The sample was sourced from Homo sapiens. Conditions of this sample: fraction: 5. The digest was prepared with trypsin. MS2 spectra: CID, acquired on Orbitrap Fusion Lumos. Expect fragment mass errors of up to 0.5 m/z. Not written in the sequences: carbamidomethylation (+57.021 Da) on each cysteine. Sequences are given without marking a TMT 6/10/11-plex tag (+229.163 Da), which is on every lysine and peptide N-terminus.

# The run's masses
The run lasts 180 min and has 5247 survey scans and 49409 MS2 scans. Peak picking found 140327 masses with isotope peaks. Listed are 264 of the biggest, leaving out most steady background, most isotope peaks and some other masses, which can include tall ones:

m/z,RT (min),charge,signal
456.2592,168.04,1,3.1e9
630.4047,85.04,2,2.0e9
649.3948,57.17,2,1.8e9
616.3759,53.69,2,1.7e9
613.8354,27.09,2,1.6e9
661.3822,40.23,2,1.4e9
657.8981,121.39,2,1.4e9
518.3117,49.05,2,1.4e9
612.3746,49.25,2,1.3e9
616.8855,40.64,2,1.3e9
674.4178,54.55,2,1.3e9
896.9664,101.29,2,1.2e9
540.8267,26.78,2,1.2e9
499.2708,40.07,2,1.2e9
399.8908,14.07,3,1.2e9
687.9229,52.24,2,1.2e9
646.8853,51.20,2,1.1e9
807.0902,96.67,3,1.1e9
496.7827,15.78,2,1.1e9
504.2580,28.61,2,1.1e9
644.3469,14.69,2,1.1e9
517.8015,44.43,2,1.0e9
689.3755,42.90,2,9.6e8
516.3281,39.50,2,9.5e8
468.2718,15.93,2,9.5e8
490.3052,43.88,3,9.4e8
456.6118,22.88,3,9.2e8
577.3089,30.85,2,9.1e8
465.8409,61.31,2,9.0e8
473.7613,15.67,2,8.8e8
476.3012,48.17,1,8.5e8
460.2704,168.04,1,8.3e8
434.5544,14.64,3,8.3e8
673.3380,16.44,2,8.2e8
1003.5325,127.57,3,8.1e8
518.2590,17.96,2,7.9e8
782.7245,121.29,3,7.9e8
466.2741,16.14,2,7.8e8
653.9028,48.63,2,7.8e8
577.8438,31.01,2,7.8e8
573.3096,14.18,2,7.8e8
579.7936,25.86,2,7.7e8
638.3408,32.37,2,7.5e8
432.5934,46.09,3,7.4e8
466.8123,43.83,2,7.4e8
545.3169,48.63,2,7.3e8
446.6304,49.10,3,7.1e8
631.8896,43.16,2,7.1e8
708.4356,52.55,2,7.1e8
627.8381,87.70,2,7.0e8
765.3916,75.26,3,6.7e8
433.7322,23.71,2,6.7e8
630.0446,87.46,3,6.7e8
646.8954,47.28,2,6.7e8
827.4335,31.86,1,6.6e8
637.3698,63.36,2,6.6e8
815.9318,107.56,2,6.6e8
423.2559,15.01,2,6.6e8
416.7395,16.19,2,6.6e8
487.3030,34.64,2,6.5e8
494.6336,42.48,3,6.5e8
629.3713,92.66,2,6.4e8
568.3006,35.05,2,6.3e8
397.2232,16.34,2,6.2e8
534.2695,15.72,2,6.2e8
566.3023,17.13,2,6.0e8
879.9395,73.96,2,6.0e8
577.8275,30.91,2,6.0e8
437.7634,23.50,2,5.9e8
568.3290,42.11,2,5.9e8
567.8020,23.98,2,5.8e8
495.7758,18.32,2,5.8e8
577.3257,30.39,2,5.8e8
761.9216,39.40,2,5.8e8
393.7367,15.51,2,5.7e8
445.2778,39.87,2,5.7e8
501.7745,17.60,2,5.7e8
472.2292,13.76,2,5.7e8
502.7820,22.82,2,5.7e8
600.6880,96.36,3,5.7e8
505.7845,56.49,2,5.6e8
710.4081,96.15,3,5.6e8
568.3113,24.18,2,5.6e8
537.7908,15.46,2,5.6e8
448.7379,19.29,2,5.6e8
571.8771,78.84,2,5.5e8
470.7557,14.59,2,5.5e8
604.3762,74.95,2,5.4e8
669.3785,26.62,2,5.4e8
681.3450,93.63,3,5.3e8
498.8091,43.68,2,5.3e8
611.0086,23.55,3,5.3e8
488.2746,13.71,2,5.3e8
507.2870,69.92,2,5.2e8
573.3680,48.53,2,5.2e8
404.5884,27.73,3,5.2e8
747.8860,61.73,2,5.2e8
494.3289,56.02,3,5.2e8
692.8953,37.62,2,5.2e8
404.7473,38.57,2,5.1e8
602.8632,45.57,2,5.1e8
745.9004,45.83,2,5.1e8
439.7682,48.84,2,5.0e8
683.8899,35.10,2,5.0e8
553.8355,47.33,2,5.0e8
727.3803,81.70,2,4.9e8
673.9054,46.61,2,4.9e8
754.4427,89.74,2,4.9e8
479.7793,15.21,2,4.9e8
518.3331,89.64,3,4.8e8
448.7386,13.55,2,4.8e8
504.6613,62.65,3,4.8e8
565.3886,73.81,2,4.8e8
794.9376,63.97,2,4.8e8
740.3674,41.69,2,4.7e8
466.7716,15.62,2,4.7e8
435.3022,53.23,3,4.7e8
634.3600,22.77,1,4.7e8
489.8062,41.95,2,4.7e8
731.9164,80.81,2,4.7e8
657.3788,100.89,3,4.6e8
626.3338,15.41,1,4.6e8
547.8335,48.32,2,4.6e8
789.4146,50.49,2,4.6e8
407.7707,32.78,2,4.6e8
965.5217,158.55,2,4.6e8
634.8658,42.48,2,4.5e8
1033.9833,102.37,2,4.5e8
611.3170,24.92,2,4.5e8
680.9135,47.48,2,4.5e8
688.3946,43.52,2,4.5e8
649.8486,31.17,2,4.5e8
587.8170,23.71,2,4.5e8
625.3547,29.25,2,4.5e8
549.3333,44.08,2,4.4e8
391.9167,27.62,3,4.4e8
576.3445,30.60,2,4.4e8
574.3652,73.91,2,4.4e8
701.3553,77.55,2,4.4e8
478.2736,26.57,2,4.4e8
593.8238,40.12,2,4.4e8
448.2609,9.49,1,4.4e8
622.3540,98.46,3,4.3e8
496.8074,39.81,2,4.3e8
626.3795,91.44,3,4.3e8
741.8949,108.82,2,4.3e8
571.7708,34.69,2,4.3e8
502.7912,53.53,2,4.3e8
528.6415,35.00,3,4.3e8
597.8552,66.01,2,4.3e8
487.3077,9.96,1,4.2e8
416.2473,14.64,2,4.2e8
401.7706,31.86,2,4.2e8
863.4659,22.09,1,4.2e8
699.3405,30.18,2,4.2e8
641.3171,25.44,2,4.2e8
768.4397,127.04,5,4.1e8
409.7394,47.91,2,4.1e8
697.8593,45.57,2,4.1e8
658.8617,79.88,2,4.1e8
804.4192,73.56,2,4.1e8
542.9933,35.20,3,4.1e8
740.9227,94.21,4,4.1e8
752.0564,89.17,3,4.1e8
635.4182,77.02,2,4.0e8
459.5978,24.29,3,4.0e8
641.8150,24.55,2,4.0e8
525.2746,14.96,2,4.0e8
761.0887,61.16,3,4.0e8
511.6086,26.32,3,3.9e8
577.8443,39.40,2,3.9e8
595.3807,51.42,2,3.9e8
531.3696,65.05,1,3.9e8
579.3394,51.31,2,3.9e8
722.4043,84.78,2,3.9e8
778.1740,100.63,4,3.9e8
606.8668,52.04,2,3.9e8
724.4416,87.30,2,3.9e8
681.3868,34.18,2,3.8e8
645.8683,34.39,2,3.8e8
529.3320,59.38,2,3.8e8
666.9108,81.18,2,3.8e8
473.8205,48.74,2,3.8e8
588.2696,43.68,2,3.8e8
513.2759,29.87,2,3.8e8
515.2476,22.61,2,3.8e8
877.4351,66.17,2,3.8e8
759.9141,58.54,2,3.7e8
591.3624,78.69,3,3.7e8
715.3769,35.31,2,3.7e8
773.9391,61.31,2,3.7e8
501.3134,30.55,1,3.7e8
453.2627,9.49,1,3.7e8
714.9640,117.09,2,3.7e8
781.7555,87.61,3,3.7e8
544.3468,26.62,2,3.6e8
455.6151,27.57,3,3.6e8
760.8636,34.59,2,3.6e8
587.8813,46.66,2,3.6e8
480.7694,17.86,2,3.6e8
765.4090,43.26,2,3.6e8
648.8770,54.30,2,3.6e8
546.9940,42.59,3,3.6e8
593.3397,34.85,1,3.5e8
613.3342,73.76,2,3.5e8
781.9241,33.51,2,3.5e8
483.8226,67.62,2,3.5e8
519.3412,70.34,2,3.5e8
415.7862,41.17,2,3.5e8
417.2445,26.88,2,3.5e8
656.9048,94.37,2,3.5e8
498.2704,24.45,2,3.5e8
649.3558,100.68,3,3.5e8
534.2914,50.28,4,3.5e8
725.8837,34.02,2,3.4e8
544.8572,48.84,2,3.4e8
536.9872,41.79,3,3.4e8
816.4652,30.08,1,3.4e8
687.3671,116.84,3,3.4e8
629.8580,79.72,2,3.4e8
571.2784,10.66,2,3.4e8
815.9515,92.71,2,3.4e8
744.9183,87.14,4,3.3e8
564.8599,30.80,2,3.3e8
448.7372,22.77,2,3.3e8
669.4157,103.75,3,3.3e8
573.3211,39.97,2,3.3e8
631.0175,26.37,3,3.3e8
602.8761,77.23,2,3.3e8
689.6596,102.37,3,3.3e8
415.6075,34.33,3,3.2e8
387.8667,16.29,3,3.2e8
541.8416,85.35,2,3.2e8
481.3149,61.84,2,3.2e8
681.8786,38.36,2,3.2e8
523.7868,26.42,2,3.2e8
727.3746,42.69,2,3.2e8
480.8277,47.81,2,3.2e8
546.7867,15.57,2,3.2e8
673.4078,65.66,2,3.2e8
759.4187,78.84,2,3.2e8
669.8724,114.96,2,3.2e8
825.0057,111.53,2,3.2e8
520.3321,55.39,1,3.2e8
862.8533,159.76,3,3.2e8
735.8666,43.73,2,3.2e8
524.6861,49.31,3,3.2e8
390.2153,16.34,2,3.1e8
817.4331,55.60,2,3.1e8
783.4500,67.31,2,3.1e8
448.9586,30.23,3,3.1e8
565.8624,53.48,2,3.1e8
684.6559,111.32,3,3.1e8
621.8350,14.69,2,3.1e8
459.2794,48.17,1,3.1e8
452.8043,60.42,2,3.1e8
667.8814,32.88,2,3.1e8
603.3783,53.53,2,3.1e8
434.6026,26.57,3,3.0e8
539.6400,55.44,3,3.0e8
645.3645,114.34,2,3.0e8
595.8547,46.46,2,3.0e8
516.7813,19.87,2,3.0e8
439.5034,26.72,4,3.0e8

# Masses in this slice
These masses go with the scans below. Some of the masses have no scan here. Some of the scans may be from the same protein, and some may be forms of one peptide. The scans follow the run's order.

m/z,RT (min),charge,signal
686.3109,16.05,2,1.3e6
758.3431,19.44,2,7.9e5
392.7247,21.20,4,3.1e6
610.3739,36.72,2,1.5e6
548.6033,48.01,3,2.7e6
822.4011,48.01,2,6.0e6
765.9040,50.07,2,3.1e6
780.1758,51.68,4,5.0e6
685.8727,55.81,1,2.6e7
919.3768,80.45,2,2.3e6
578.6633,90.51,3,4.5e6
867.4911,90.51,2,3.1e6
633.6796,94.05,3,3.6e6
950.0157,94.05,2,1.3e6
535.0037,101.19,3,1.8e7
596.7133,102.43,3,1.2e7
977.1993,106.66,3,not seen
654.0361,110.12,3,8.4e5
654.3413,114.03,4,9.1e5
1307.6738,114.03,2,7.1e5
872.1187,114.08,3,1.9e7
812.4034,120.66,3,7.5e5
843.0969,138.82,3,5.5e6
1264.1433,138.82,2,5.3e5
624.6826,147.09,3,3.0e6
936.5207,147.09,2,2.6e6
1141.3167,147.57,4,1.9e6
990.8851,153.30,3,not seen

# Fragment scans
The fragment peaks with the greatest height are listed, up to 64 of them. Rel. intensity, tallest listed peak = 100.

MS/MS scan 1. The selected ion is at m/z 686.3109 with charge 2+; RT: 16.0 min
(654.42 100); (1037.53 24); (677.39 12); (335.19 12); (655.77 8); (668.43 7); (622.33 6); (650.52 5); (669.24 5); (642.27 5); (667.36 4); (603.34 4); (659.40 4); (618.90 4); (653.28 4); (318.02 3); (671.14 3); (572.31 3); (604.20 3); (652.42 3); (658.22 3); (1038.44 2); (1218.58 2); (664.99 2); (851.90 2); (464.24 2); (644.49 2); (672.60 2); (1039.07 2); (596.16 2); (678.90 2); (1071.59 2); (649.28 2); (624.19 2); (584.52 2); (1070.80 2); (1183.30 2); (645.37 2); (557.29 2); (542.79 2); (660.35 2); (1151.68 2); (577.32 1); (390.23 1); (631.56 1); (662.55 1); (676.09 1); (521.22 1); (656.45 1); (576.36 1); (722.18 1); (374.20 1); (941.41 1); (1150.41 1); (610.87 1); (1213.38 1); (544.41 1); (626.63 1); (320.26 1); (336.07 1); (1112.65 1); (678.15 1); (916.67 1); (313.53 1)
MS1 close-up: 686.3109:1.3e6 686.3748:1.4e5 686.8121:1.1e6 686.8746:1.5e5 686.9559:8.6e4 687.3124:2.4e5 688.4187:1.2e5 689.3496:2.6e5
Annotated peaks:
* 335.19 = y(2)
* 464.24 = b(2)
* 622.33 = a(4)
* 650.52 = b(4)
* 677.39 = p-H2O++
* 1037.53 = b(9)
* 1038.44 = b(9) iso1
* 1071.59 = y(10)
Peptide matches:
  AYGEGSGADCR (prob. 0.99)

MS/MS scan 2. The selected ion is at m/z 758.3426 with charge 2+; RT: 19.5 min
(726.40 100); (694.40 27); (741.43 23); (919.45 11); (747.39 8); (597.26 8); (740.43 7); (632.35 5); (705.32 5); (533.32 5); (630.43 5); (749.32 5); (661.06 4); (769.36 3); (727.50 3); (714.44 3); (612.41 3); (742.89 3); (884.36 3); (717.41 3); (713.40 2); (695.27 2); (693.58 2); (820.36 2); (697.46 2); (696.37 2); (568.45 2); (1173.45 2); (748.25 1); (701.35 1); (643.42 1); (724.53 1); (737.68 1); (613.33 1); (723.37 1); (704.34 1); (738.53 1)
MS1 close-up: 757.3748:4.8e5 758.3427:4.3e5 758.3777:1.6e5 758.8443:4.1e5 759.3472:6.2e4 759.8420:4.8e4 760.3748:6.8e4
Annotated peaks:
* 597.26 = y(5)
* 632.35 = b(4)
* 694.40 = y(6)-H2O
* 747.39 = b(5)
* 748.25 = b(5) iso1
* 749.32 = p-H2O++
* 769.36 = y(7)
* 884.36 = y(8)
* 919.45 = b(7)
Peptide matches:
  LSSDDGDSSTM(ox)R (prob. 0.90)

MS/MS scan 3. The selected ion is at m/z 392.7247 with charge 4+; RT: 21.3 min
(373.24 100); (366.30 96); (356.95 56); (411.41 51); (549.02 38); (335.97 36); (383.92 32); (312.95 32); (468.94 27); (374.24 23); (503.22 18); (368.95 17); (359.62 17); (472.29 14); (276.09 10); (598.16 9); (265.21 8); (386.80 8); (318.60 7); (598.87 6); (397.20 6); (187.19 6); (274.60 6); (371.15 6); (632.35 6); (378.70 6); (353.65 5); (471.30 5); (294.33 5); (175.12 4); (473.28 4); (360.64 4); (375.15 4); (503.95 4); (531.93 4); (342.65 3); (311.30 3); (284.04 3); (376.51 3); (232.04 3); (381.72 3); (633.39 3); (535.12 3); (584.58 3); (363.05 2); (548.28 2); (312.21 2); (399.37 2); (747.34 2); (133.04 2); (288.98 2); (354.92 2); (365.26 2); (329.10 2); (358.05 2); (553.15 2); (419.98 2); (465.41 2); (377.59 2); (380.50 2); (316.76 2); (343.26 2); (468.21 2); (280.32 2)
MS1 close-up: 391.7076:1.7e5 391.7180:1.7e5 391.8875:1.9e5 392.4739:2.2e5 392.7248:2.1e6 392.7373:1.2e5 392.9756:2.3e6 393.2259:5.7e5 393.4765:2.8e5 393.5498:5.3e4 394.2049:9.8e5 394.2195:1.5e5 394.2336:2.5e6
Annotated peaks:
* 175.12 = y(1)
* 276.09 = y(2)
* 312.95 = b(4)+++
* 366.30 = b(5)+++
* 373.24 = y(3)
* 411.41 = b(3)++
* 468.94 = b(4)++
* 472.29 = y(4)
* 473.28 = y(4) iso1
* 549.02 = b(5)++
* 598.16 = b(6)++
* 632.35 = y(5)
* 633.39 = y(5) iso1
* 747.34 = y(6)
Peptide matches:
  KPHDCVPTR (prob. 0.99)

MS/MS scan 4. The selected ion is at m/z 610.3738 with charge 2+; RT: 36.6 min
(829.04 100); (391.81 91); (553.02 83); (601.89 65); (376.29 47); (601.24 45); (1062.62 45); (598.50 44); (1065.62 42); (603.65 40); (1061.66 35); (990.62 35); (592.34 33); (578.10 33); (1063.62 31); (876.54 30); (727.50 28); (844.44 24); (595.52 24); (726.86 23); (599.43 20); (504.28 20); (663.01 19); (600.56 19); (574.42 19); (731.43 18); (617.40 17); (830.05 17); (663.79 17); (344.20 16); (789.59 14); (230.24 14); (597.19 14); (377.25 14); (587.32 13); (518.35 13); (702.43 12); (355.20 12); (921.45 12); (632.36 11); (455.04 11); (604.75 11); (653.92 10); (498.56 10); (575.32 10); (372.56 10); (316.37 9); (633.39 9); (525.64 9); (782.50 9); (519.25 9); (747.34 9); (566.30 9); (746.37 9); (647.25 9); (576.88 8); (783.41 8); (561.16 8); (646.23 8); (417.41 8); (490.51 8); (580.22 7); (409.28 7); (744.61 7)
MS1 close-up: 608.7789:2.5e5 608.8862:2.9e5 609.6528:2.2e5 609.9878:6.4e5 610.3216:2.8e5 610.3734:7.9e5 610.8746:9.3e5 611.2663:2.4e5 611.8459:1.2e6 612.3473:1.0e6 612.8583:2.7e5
Annotated peaks:
* 316.37 = a(1)
* 344.20 = b(1)
* 376.29 = y(1)
* 377.25 = y(1) iso1
* 490.51 = a(3)
* 518.35 = b(3)
* 601.24 = p-H2O++
* 603.65 = y(3)
* 604.75 = y(3) iso1
* 617.40 = b(4)
* 702.43 = y(4)
* 731.43 = b(5)
* 789.59 = y(5)
* 844.44 = b(6)
* 876.54 = y(6)
Peptide matches:
  NSSVNLK (prob. 0.99)

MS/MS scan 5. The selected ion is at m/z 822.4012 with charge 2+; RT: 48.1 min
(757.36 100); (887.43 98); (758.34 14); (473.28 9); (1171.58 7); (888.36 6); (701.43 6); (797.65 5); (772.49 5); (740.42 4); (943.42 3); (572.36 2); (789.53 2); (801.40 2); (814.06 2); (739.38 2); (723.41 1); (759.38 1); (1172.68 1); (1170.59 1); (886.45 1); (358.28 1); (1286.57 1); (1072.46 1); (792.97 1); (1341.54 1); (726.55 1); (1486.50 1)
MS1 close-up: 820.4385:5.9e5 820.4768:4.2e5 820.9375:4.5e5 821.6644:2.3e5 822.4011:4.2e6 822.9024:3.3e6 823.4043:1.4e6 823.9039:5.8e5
Annotated peaks:
* 358.28 = b(1)
* 473.28 = b(2)
* 572.36 = b(3)
* 701.43 = b(4)
* 740.42 = y(6)-NH3
* 757.36 = y(6)
* 758.34 = y(6) iso1
* 772.49 = b(5)
* 887.43 = b(6)
* 888.36 = b(6) iso1
* 943.42 = y(8)
* 1170.59 = b(8)
* 1171.58 = y(10)
* 1172.68 = y(10) iso1
Peptide matches:
  QDVEADPWGNQR (prob. 0.99)

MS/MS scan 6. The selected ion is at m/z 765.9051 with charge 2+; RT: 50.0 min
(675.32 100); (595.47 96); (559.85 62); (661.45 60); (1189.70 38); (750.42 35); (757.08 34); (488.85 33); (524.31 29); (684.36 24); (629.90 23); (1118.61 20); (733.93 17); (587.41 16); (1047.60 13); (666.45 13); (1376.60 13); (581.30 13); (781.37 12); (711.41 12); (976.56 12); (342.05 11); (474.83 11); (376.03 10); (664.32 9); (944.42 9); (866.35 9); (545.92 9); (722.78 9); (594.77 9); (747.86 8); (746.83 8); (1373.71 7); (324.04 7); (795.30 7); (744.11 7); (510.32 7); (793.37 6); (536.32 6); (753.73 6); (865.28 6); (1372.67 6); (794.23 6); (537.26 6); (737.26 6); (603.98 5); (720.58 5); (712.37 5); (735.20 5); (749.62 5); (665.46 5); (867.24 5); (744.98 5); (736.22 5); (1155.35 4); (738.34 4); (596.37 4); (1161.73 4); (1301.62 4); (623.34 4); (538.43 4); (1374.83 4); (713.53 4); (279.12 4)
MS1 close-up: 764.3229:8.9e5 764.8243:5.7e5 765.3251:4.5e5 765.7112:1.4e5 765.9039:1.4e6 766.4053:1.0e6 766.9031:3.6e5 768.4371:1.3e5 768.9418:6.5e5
Annotated peaks:
* 324.04 = y(2)-H2O
* 342.05 = y(2)
* 488.85 = b(4)++
* 524.31 = b(5)++
* 559.85 = b(6)++
* 587.41 = b(1)
* 595.47 = b(7)++
* 675.32 = b(8)++
* 684.36 = y(6)
* 750.42 = b(2)
* 757.08 = p-H2O++
* 781.37 = y(7)
* 944.42 = y(8)
* 976.56 = b(4)
* 1047.60 = b(5)
* 1118.61 = b(6)
* 1161.73 = a(7)
* 1189.70 = b(7)
Peptide matches:
  KYPEAAACY (prob. 0.99)

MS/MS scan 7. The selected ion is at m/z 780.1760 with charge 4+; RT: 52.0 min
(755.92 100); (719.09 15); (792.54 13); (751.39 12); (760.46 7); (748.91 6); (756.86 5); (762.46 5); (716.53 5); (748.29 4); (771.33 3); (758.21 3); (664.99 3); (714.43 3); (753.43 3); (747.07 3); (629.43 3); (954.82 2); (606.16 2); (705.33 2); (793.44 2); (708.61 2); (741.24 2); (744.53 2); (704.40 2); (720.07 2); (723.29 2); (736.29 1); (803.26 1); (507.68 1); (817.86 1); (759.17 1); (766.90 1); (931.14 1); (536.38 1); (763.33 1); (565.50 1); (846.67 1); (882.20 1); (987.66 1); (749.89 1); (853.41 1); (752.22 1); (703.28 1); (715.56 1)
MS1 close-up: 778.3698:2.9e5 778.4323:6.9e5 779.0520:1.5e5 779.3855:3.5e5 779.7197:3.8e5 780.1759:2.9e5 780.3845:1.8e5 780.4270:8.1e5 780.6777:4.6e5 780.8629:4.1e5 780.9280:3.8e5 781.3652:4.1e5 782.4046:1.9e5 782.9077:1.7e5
Annotated peaks:
* 629.43 = b(9)++
* 664.99 = b(10)++
* 719.09 = y(9)++
* 748.91 = b(12)-H2O++
* 753.43 = y(10)-H3PO4++
* 755.92 = p-H3PO4++++
* 792.54 = b(13)-H3PO4++
* 954.82 = b(15)++
Peptide matches:
  KLGAGEGGEASVS(ph)PEKTSTTSK (prob. 0.55)
  KLGAGEGGEAS(ph)VSPEKTSTTSK (prob. 0.40)
Same sequence; the site is what is uncertain.

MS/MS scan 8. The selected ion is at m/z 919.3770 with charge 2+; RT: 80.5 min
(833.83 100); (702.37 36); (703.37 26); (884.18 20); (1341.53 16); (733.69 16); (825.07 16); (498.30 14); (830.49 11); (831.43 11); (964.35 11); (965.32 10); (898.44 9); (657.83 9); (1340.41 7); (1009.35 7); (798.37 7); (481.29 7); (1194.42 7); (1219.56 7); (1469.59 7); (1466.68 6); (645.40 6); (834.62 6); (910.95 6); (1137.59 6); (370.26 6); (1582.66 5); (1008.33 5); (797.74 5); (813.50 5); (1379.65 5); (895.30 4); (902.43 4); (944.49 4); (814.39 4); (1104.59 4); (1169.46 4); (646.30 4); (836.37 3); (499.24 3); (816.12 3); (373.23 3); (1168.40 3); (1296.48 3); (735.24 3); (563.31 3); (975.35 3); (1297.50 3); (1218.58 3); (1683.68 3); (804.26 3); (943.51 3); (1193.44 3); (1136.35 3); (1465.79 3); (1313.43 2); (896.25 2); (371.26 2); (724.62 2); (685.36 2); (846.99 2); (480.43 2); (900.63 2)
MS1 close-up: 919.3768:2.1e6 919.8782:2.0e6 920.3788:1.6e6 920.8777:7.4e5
Annotated peaks: none made
Peptide matches: not identified

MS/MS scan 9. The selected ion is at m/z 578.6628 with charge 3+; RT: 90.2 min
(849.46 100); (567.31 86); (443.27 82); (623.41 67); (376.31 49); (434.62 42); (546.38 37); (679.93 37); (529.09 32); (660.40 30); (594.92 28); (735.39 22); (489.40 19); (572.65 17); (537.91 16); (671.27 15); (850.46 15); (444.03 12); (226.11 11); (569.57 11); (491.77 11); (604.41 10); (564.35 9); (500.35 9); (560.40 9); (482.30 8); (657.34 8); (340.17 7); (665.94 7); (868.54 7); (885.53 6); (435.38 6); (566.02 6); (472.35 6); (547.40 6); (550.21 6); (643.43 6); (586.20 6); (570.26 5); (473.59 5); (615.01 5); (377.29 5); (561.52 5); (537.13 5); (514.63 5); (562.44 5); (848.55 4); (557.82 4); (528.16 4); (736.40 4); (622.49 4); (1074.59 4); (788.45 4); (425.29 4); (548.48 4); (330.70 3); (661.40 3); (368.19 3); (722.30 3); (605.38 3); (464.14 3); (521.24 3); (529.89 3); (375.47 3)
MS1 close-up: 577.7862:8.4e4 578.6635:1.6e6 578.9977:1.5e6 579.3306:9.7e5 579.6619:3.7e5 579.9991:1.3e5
Annotated peaks:
* 330.70 = y(4)++
* 376.31 = y(1)
* 377.29 = y(1) iso1
* 425.29 = b(5)++
* 443.27 = y(6)++
* 472.35 = y(2)-NH3
* 489.40 = y(2)
* 491.77 = y(7)-NH3++ or y(7)-H2O++
* 500.35 = y(7)++
* 529.09 = b(7)-H2O++
* 537.91 = b(7)++
* 546.38 = y(3)
* 547.40 = y(3) iso1
* 566.02 = y(8)++
* 572.65 = p-H2O+++
* 594.92 = b(8)++
* 604.41 = b(3)
* 605.38 = b(3) iso1
* 622.49 = y(9)++
* 623.41 = b(9)++
* 643.43 = y(4)-NH3
* 660.40 = y(4)
* 661.40 = y(4) iso1
* 679.93 = b(10)++
* 735.39 = b(4)
* 736.40 = b(4) iso1
* 788.45 = y(5)
* 849.46 = b(5)
* 850.46 = b(5) iso1
* 868.54 = y(6)-NH3
* 885.53 = y(6)
* 1074.59 = b(7)
Peptide matches:
  NFLMNPQNGLK (prob. 0.99)

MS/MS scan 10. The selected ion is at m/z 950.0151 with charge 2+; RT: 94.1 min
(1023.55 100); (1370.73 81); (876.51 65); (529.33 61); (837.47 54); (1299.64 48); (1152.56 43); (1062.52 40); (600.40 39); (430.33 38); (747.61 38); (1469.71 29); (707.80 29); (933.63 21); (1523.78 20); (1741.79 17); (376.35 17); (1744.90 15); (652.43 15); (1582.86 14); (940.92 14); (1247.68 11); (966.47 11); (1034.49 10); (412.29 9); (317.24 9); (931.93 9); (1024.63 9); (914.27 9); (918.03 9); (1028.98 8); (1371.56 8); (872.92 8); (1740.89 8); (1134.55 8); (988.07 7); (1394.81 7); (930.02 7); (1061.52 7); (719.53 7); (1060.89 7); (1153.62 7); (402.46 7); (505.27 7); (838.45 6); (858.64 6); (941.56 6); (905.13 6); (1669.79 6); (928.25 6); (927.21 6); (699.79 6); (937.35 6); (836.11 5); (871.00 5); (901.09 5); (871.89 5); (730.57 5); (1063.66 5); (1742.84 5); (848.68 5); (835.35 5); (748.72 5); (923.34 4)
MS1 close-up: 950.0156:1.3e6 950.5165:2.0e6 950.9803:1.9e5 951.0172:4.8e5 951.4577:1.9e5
Annotated peaks:
* 317.24 = b(1)
* 376.35 = y(1)
* 402.46 = a(2)
* 412.29 = b(2)-H2O
* 430.33 = b(2)
* 505.27 = y(2)
* 529.33 = b(3)
* 600.40 = b(4)
* 652.43 = y(3)
* 719.53 = a(5)
* 747.61 = b(5)
* 748.72 = b(5) iso1
* 837.47 = y(5)
* 838.45 = y(5) iso1
* 858.64 = b(6)-H2O
* 876.51 = b(6)
* 933.63 = b(7)
* 940.92 = p-H2O++
* 966.47 = y(6)
* 1023.55 = y(7)
* 1024.63 = y(7) iso1
* 1034.49 = a(8)
* 1062.52 = b(8)
* 1063.66 = b(8) iso1
* 1134.55 = y(8)-H2O
* 1152.56 = y(8)
* 1153.62 = y(8) iso1
* 1247.68 = b(10)
* 1299.64 = y(9)
* 1370.73 = y(10)
* 1371.56 = y(10) iso1
* 1394.81 = b(11)
* 1469.71 = y(11)
* 1523.78 = b(12)
* 1582.86 = y(12)
Peptide matches:
  SLVAFEGEGQFEK (prob. 0.99)

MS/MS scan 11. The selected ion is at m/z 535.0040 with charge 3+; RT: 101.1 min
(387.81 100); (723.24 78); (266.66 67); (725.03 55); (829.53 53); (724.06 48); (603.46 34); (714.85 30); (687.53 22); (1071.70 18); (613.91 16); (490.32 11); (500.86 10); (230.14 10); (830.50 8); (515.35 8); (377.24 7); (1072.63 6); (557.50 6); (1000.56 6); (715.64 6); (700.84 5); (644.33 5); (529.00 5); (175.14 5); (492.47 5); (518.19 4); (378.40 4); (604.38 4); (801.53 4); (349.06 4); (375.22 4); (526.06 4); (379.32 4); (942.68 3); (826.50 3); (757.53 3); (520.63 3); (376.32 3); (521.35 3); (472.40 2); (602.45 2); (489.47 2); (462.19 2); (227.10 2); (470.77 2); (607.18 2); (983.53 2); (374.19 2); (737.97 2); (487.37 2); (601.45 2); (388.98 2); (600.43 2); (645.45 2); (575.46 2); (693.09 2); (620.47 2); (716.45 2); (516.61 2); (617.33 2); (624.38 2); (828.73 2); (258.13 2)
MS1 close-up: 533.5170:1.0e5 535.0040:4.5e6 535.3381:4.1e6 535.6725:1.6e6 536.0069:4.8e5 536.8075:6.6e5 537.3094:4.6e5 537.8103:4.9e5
Annotated peaks:
* 175.14 = y(1)
* 266.66 = y(2)++
* 377.24 = b(1)
* 387.81 = y(4)++
* 490.32 = b(2)
* 500.86 = y(6)++
* 515.35 = y(2)-NH3
* 557.50 = y(7)++
* 603.46 = b(3)
* 604.38 = b(3) iso1
* 613.91 = y(8)++
* 714.85 = b(8)++
* 757.53 = y(4)-NH3
* 829.53 = b(5)
* 830.50 = b(5) iso1
* 942.68 = b(6)
* 1000.56 = y(6)
* 1071.70 = b(7)
* 1072.63 = b(7) iso1
Peptide matches:
  FLLPELEKR (prob. 0.99)

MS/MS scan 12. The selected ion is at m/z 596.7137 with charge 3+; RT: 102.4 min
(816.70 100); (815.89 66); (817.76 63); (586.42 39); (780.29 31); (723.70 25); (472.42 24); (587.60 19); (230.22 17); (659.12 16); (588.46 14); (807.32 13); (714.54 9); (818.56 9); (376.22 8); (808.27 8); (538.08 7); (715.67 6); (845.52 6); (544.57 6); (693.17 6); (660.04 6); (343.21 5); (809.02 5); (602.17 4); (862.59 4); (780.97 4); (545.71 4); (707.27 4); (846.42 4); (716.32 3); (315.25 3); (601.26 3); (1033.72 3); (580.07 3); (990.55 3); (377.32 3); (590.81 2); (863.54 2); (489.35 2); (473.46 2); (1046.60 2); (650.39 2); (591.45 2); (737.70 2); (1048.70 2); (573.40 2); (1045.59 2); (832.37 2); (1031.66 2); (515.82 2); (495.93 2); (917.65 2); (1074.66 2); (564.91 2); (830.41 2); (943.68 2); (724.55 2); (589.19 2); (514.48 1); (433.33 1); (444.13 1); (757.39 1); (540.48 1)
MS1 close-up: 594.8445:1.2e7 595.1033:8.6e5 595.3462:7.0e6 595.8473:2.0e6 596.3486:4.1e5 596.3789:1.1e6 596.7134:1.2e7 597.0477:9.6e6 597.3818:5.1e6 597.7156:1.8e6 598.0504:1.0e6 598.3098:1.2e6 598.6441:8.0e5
Annotated peaks:
* 343.21 = b(1)
* 376.22 = y(1)
* 377.32 = y(1) iso1
* 472.42 = b(2) or y(4)++
* 489.35 = y(2)
* 538.08 = y(5)++
* 573.40 = a(3)
* 586.42 = y(3)
* 587.60 = y(3) iso1
* 601.26 = b(3)
* 602.17 = b(6)++
* 659.12 = y(7)++
* 714.54 = b(4)
* 723.70 = y(8)++
* 845.52 = b(5)
* 846.42 = b(5) iso1
* 943.68 = y(4)
Peptide matches:
  LEELMKPLK (prob. 0.99)

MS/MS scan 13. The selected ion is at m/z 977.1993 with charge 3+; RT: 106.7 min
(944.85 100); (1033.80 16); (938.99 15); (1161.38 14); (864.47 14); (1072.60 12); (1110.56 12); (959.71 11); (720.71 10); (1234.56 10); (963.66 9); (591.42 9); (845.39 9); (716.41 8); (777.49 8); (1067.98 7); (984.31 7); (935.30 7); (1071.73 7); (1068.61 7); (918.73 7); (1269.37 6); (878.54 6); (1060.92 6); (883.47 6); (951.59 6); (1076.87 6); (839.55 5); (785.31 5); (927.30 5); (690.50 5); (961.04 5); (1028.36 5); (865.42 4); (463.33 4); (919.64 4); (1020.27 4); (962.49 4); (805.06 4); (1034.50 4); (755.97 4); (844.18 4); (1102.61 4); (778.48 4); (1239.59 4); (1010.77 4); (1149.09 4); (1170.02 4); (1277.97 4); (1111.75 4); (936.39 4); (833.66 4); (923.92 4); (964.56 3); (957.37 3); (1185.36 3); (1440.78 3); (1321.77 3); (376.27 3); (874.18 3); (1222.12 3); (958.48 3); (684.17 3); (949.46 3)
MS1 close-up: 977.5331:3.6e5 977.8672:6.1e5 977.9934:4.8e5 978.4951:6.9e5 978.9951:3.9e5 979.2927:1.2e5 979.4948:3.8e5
Annotated peaks:
* 376.27 = y(1)
* 463.33 = y(2)
* 591.42 = y(3)
* 690.50 = y(4)
* 755.97 = b(10)-H3PO4++
* 777.49 = y(5)
* 778.48 = y(5) iso1
* 805.06 = b(10)++
* 864.47 = y(6)
* 865.42 = y(6) iso1
* 878.54 = b(13)-H3PO4++
* 935.30 = b(14)-H3PO4++
* 944.85 = p-H3PO4+++
* 963.66 = y(7)
* 964.56 = y(7) iso1
* 1028.36 = b(16)-H3PO4++
* 1033.80 = b(15)++
* 1071.73 = b(17)-H3PO4++
* 1161.38 = b(18)-H2O++
* 1185.36 = b(19)-H3PO4++
* 1234.56 = b(19)++ or y(10)
* 1321.77 = y(11)
Peptide matches:
  GVS(ph)QEKEAQISSAIVSSVQSK (prob. 0.95)

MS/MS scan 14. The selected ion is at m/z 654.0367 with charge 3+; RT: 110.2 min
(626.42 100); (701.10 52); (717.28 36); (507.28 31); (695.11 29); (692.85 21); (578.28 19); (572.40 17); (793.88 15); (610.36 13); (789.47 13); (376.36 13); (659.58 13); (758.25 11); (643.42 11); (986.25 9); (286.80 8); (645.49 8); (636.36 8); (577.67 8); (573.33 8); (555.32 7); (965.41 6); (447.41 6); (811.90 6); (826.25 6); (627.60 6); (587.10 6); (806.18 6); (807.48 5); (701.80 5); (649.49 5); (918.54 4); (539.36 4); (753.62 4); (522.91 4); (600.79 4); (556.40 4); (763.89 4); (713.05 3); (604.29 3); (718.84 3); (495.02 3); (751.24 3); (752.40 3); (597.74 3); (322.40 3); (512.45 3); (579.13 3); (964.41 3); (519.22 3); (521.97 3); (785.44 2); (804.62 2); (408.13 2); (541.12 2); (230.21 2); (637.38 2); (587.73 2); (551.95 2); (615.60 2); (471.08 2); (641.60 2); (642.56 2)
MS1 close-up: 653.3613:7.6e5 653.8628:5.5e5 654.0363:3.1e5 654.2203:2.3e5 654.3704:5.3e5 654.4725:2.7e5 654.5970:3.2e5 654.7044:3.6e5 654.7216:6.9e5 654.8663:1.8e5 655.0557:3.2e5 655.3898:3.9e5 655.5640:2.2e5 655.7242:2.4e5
Annotated peaks:
* 286.80 = y(3)++
* 376.36 = y(1)
* 572.40 = y(3)
* 573.33 = y(3) iso1
* 578.28 = b(8)++
* 626.42 = y(4)-NH3
* 627.60 = y(4)-NH3 iso1
* 641.60 = y(9)++
* 643.42 = y(4)
* 659.58 = b(9)++
* 695.11 = b(10)++
* 789.47 = y(5)-NH3
Peptide matches:
  SFTNFSQLYAPVK (prob. 0.95)

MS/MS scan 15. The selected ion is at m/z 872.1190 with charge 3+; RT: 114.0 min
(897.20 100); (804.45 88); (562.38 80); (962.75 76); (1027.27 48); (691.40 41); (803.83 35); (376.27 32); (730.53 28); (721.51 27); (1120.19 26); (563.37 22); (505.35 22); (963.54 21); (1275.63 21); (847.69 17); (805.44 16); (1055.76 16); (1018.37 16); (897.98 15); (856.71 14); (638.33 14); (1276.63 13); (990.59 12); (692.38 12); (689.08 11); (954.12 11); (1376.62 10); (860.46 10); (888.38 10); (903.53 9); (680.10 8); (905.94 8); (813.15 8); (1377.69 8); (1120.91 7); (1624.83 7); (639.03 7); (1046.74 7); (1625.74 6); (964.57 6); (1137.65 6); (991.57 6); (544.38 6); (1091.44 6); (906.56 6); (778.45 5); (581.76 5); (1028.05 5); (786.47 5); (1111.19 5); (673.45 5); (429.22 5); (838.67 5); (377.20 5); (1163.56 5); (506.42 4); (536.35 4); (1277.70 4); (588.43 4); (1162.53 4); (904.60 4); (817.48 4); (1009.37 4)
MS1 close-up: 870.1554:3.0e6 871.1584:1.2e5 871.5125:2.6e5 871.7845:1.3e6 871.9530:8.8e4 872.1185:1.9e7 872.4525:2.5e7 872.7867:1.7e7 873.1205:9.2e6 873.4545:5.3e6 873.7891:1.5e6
Annotated peaks:
* 376.27 = y(1)
* 377.20 = y(1) iso1
* 505.35 = y(2)
* 506.42 = y(2) iso1
* 544.38 = y(3)-H2O
* 562.38 = y(3)
* 563.37 = y(3) iso1
* 581.76 = b(10)++
* 588.43 = b(4)
* 638.33 = b(11)++
* 673.45 = y(4)-H2O
* 680.10 = b(12)-H2O++
* 689.08 = b(12)++
* 691.40 = y(4)
* 692.38 = y(4) iso1
* 730.53 = b(13)-H2O++
* 786.47 = y(5)-H2O
* 803.83 = b(14)-H2O++
* 804.45 = y(5)
* 805.44 = y(5) iso1
* 813.15 = b(14)++
* 817.48 = b(6)
* 847.69 = b(15)-H2O++
* 856.71 = b(15)++
* 897.20 = b(16)-H2O++
* 903.53 = y(6)
* 904.60 = y(6) iso1
* 905.94 = b(16)++
* 962.75 = b(17)++
* 990.59 = y(7)
* 991.57 = y(7) iso1
* 1027.27 = b(18)++
* 1046.74 = b(19)-H2O++
* 1055.76 = b(19)++
* 1091.44 = b(9)
* 1111.19 = b(20)-H2O++
* 1120.19 = b(20)++
* 1137.65 = y(8)
* 1162.53 = b(10)
* 1275.63 = b(11)
* 1276.63 = b(11) iso1
* 1376.62 = b(12)
* 1377.69 = b(12) iso1
* 1624.83 = b(14)
* 1625.74 = b(14) iso1
Peptide matches:
  SASLDNGGCALTTFSVLEGEK (prob. 0.99)

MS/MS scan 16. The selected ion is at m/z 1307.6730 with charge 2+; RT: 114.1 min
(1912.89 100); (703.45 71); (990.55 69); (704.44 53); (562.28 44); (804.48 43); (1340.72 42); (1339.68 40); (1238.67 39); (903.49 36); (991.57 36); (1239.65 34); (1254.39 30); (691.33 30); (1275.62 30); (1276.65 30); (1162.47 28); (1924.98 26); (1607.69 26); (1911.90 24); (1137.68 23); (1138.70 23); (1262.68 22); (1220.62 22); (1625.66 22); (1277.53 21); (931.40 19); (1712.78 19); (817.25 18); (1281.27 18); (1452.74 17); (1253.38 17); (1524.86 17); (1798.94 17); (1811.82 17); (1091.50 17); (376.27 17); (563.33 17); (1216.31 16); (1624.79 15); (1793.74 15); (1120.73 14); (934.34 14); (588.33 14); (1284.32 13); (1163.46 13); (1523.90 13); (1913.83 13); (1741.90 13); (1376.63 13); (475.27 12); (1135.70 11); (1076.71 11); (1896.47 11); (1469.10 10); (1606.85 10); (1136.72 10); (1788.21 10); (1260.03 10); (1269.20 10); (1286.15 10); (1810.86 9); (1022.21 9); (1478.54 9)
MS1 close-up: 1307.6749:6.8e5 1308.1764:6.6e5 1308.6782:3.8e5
Same neutral mass as scan 15, at another charge and at about the same time. Shared peaks include scan 15's b(14), y(1), y(3), y(4), y(5), y(6), y(7) and y(8).
Annotated peaks:
* 376.27 = y(1)
* 475.27 = b(3)
* 562.28 = y(3)
* 563.33 = y(3) iso1
* 588.33 = b(4)
* 691.33 = y(4)
* 703.45 = b(5)
* 804.48 = y(5)
* 817.25 = b(6)
* 903.49 = y(6)
* 931.40 = b(8)
* 990.55 = y(7)
* 991.57 = y(7) iso1
* 1091.50 = b(9)
* 1137.68 = y(8)
* 1162.47 = b(10)
* 1163.46 = b(10) iso1
* 1220.62 = y(9)-H2O
* 1238.67 = y(9)
* 1239.65 = y(9) iso1
* 1275.62 = b(11)
* 1276.65 = b(11) iso1
* 1339.68 = y(10)
* 1340.72 = y(10) iso1
* 1376.63 = b(12)
* 1452.74 = y(11)
* 1523.90 = y(12)
* 1606.85 = b(14)-H2O
* 1607.69 = b(14)-NH3
* 1624.79 = b(14)
* 1793.74 = b(16)-NH3
* 1810.86 = b(16)
* 1911.90 = y(16)
Peptide matches:
  SASLDNGGCALTTFSVLEGEK (prob. 0.99)

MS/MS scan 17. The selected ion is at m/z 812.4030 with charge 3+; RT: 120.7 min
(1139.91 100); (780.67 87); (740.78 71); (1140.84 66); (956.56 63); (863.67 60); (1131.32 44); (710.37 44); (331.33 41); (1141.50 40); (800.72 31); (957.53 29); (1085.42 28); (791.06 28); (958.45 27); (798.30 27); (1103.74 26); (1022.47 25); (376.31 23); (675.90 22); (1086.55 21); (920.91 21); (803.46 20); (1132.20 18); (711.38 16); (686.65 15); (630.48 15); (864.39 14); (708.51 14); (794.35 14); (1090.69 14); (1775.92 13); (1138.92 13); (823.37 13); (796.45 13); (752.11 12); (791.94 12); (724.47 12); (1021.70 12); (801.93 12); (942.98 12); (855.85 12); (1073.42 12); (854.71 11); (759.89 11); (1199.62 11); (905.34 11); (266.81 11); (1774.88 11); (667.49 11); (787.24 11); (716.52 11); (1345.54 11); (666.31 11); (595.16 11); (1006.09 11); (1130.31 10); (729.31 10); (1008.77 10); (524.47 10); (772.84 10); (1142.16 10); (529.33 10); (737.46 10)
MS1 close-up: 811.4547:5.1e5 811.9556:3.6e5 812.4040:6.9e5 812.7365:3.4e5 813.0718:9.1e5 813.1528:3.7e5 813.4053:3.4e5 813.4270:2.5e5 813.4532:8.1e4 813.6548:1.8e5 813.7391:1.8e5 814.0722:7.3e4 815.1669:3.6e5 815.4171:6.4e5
Annotated peaks:
* 266.81 = y(2)++
* 331.33 = y(3)++
* 524.47 = b(2)
* 595.16 = b(3)
* 675.90 = y(9)++
* 710.37 = b(4)
* 711.38 = b(4) iso1
* 740.78 = y(10)++
* 780.67 = b(11)++
* 798.30 = y(11)++
* 823.37 = b(5)-H2O
* 863.67 = y(12)++
* 920.91 = y(13)++
* 956.56 = y(14)++ or b(6)
* 1022.47 = y(15)++
* 1085.42 = b(7)
* 1086.55 = b(7) iso1
* 1090.69 = y(7)
* 1131.32 = b(15)++
* 1345.54 = b(9)
* 1774.88 = b(13)
* 1775.92 = b(13) iso1
Peptide matches:
  YMADMDELFSQVDEKR (prob. 0.99)

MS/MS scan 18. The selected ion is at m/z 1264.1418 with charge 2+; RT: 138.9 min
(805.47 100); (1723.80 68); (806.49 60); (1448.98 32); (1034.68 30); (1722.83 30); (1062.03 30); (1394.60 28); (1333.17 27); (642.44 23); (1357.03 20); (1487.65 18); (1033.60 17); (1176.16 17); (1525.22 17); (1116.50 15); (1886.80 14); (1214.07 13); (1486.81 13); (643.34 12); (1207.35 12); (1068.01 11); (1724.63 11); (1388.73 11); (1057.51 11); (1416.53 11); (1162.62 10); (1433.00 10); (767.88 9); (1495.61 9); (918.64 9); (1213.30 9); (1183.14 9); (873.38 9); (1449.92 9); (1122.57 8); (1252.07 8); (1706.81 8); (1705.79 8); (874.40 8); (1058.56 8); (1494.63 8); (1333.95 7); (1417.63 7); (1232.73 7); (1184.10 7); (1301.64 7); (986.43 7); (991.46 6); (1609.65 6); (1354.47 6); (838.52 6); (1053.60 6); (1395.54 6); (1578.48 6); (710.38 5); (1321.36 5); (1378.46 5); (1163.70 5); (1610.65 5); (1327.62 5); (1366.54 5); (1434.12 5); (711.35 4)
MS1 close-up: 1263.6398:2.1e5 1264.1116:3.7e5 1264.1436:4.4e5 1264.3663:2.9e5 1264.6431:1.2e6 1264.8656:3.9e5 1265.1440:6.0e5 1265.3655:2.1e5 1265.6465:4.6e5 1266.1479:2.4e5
Annotated peaks:
* 642.44 = b(4)
* 643.34 = b(4) iso1
* 805.47 = y(7) or b(5)
* 918.64 = b(6)
* 1033.60 = b(7)
* 1057.51 = y(18)++
* 1162.62 = b(8)
* 1163.70 = b(8) iso1
* 1494.63 = y(13)
* 1609.65 = y(14)
* 1610.65 = y(14) iso1
* 1722.83 = y(15) or b(13)
Peptide matches:
  ALLDYLDENTETDPSLVFSR (prob. 0.90)

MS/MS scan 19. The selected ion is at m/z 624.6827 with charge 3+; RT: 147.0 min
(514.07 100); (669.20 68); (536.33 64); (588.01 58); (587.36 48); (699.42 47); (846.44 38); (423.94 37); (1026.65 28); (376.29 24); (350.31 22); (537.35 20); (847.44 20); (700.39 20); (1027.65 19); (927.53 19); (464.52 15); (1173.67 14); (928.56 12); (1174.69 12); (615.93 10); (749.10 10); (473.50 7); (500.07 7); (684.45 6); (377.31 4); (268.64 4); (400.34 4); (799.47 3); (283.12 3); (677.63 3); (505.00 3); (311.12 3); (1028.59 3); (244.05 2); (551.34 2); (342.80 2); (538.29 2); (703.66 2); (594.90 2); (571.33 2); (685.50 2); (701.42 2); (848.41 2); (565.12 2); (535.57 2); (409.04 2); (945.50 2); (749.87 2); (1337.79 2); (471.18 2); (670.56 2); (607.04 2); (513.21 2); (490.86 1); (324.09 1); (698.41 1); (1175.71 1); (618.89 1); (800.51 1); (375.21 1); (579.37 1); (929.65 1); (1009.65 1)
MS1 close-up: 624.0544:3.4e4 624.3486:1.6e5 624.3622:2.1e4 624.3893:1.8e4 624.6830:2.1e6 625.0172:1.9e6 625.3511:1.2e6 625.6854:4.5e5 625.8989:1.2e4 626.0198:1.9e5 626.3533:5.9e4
Annotated peaks:
* 268.64 = y(2)++
* 350.31 = y(3)++
* 376.29 = y(1)
* 377.31 = y(1) iso1
* 400.34 = b(5)++
* 423.94 = y(4)++
* 464.52 = b(6)++
* 473.50 = y(5)++
* 505.00 = b(7)-H2O++
* 514.07 = b(7)++
* 536.33 = y(2)
* 571.33 = b(3)
* 587.36 = b(8)++
* 594.90 = y(7)++
* 669.20 = b(9)++
* 684.45 = b(4)
* 685.50 = b(4) iso1
* 699.42 = y(3)
* 700.39 = y(3) iso1
* 749.10 = b(10)++
* 799.47 = b(5)
* 800.51 = b(5) iso1
* 846.44 = y(4)
* 847.44 = y(4) iso1
* 927.53 = b(6)
* 928.56 = b(6) iso1
* 945.50 = y(5)
* 1026.65 = b(7)
* 1027.65 = b(7) iso1
* 1173.67 = b(8)
* 1174.69 = b(8) iso1
Peptide matches:
  LDLLDQVFYCK (prob. 0.99)

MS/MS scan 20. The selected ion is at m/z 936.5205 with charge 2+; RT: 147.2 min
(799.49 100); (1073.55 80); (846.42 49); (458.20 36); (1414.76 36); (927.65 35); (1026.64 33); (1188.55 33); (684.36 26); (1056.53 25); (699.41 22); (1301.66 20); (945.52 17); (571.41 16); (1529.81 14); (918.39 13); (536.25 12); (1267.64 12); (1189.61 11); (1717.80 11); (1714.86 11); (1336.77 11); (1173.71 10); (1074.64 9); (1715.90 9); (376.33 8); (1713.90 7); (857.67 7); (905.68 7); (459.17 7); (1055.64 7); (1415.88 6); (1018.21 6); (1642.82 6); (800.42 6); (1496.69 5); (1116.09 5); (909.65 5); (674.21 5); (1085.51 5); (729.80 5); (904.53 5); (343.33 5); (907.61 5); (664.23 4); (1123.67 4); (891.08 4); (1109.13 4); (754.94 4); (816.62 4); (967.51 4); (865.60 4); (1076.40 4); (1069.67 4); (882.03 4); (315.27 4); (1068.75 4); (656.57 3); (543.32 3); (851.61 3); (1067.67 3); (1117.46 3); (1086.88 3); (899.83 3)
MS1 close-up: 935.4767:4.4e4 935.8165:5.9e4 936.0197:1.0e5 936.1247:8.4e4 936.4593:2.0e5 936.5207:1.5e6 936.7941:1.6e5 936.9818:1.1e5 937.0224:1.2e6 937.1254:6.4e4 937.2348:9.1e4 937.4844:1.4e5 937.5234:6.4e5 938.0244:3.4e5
The same neutral mass as scan 19, in a different charge state and at about the same time. The peaks in common include that scan's b(5), b(7), b(8), y(1), y(2), y(3), y(4) and y(5).
Annotated peaks:
* 315.27 = a(1)
* 343.33 = b(1)
* 376.33 = y(1)
* 458.20 = b(2)
* 459.17 = b(2) iso1
* 536.25 = y(2)
* 543.32 = a(3)
* 571.41 = b(3)
* 656.57 = a(4)
* 684.36 = b(4)
* 699.41 = y(3)
* 799.49 = b(5)
* 800.42 = b(5) iso1
* 846.42 = y(4)
* 909.65 = b(6)-H2O
* 927.65 = p-H2O++
* 945.52 = y(5)
* 1026.64 = b(7)
* 1055.64 = y(6)-H2O
* 1056.53 = y(6)-NH3
* 1073.55 = y(6)
* 1074.64 = y(6) iso1
* 1173.71 = b(8)
* 1188.55 = y(7)
* 1189.61 = y(7) iso1
* 1301.66 = y(8)
* 1336.77 = b(9)
* 1414.76 = y(9)
* 1415.88 = y(9) iso1
* 1496.69 = b(10)
* 1529.81 = y(10)
Peptide matches:
  LDLLDQVFYCK (prob. 0.99)

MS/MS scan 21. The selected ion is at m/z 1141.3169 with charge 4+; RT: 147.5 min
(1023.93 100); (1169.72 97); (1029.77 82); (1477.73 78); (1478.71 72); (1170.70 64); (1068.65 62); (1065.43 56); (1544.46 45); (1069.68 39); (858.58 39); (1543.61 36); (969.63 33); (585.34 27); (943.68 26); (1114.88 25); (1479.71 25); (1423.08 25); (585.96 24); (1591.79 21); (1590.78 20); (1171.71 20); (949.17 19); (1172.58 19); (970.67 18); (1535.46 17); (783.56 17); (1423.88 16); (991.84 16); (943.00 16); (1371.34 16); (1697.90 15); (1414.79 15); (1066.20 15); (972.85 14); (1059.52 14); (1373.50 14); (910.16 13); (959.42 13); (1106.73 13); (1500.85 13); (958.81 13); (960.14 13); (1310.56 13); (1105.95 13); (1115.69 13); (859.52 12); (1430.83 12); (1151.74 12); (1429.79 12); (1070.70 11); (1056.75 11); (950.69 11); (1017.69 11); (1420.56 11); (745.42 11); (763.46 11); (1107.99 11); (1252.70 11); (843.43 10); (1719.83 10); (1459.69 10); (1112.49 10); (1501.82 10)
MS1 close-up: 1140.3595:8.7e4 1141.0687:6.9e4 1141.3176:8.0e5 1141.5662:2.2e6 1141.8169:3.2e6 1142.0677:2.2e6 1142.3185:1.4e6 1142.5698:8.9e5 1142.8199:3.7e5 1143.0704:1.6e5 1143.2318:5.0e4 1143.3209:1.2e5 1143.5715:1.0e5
Annotated peaks:
* 745.42 = y(7)-H2O
* 763.46 = y(7)
* 783.56 = b(5)
* 969.63 = b(7)
* 970.67 = b(7) iso1
* 1029.77 = b(17)++
* 1068.65 = b(8)
* 1069.68 = b(8) iso1
* 1151.74 = b(9)-H2O
* 1169.72 = b(9)
* 1170.70 = b(9) iso1
* 1252.70 = y(12)
* 1373.50 = b(23)++
* 1423.08 = b(24)++
* 1429.79 = b(11)
* 1430.83 = b(11) iso1
* 1459.69 = y(14)-H2O
* 1477.73 = y(14)
* 1478.71 = y(14) iso1
* 1500.85 = b(12)
* 1501.82 = b(12) iso1
* 1543.61 = b(26)++
* 1590.78 = y(15)
Peptide matches:
  VLLLDGEVTPYANTNNNAVDCNQVQLPQSDSSLQSLETSV (prob. 0.90)

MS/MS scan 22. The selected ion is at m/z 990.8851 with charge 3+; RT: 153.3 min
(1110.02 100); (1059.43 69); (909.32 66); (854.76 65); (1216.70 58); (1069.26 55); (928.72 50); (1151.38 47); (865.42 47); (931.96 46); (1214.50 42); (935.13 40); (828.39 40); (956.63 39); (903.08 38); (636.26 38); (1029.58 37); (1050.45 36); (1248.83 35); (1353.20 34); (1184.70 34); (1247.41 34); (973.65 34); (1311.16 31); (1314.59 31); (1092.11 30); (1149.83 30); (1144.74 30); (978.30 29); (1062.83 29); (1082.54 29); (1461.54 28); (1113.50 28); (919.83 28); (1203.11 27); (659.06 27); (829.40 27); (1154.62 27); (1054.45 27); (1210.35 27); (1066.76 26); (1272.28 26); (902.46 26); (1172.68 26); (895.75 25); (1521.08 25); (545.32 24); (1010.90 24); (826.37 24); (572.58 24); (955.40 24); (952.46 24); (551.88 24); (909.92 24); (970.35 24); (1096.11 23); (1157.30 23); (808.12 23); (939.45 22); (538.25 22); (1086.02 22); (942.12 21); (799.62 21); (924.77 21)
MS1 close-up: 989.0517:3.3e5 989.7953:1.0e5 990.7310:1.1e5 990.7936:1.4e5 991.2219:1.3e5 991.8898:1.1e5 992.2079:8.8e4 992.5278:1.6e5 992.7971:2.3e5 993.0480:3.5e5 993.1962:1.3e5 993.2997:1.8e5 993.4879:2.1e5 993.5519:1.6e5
Annotated peaks: none made
Peptide matches: unidentified

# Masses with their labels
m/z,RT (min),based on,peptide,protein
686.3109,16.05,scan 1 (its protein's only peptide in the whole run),AYGEGSGADCR,MRNIP (rests on one peptide)
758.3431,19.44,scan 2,LSSDDGDSSTM(ox)R,NIPBL
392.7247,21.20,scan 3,KPHDCVPTR,MMACHC
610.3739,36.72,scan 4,NSSVNLK,NIPBL
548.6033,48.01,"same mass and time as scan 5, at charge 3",QDVEADPWGNQR,MMACHC
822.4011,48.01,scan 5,QDVEADPWGNQR,MMACHC
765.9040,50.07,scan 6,KYPEAAACY,STUB1
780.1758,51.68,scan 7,KLGAGEGGEASVS(ph)PEKTSTTSK (site uncertain),TCOF1
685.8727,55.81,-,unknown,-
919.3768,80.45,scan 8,unknown,-
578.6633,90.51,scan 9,NFLMNPQNGLK,UBLCP1
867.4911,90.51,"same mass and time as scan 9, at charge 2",NFLMNPQNGLK,UBLCP1
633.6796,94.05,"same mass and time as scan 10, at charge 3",SLVAFEGEGQFEK,NSD2
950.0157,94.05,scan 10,SLVAFEGEGQFEK,NSD2
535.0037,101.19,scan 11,FLLPELEKR,FGD4 (or a close relative)
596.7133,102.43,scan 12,LEELMKPLK,SFSWAP
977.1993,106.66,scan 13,GVS(ph)QEKEAQISSAIVSSVQSK,SFSWAP
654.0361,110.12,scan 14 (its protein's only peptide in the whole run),SFTNFSQLYAPVK,ZNF561 (rests on one peptide)
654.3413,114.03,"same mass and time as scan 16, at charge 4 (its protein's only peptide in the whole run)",SASLDNGGCALTTFSVLEGEK,SOAT1 (rests on one peptide)
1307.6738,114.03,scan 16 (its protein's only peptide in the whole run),SASLDNGGCALTTFSVLEGEK,SOAT1 (rests on one peptide)
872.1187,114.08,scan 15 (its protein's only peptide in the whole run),SASLDNGGCALTTFSVLEGEK,SOAT1 (rests on one peptide)
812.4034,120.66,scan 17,YMADMDELFSQVDEKR,STUB1
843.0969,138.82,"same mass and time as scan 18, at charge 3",ALLDYLDENTETDPSLVFSR,NIPBL
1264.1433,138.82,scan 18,ALLDYLDENTETDPSLVFSR,NIPBL
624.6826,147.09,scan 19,LDLLDQVFYCK,FGD4
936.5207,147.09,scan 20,LDLLDQVFYCK,FGD4
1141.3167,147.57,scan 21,VLLLDGEVTPYANTNNNAVDCNQVQLPQSDSSLQSLETSV,ATP2B4
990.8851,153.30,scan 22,unknown,-

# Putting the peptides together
- Scans 2, 4 and 18: 3 peptides of Nipped-B-like protein (NIPBL, Q6KC79). These scans cover residues 254-265, 1654-1673 and 2224-2230 of its 2804 residues.
- Scans 3 and 5: 2 peptides of Cyanocobalamin reductase / alkylcobalamin dealkylase (MMACHC, Q9Y4U1). These scans cover residues 133-144 and 178-186 of its 282 residues.
- Scans 6 and 17: 2 peptides of E3 ubiquitin-protein ligase CHIP (STUB1, Q9UNE7). These scans cover residues 41-49 and 207-222 of its 303 residues.
- Scans 11, 19 and 20: 2 peptides of FYVE, RhoGEF and PH domain-containing protein 4 (FGD4, Q96M96). These scans cover residues 225-235 and 267-275 of its 766 residues. 1 of the peptides could also come from a close relative.
- Scans 12 and 13: 2 peptides of Splicing factor, suppressor of white-apricot homolog (SFSWAP, Q12872). These scans cover residues 310-318 and 907-927 of its 951 residues.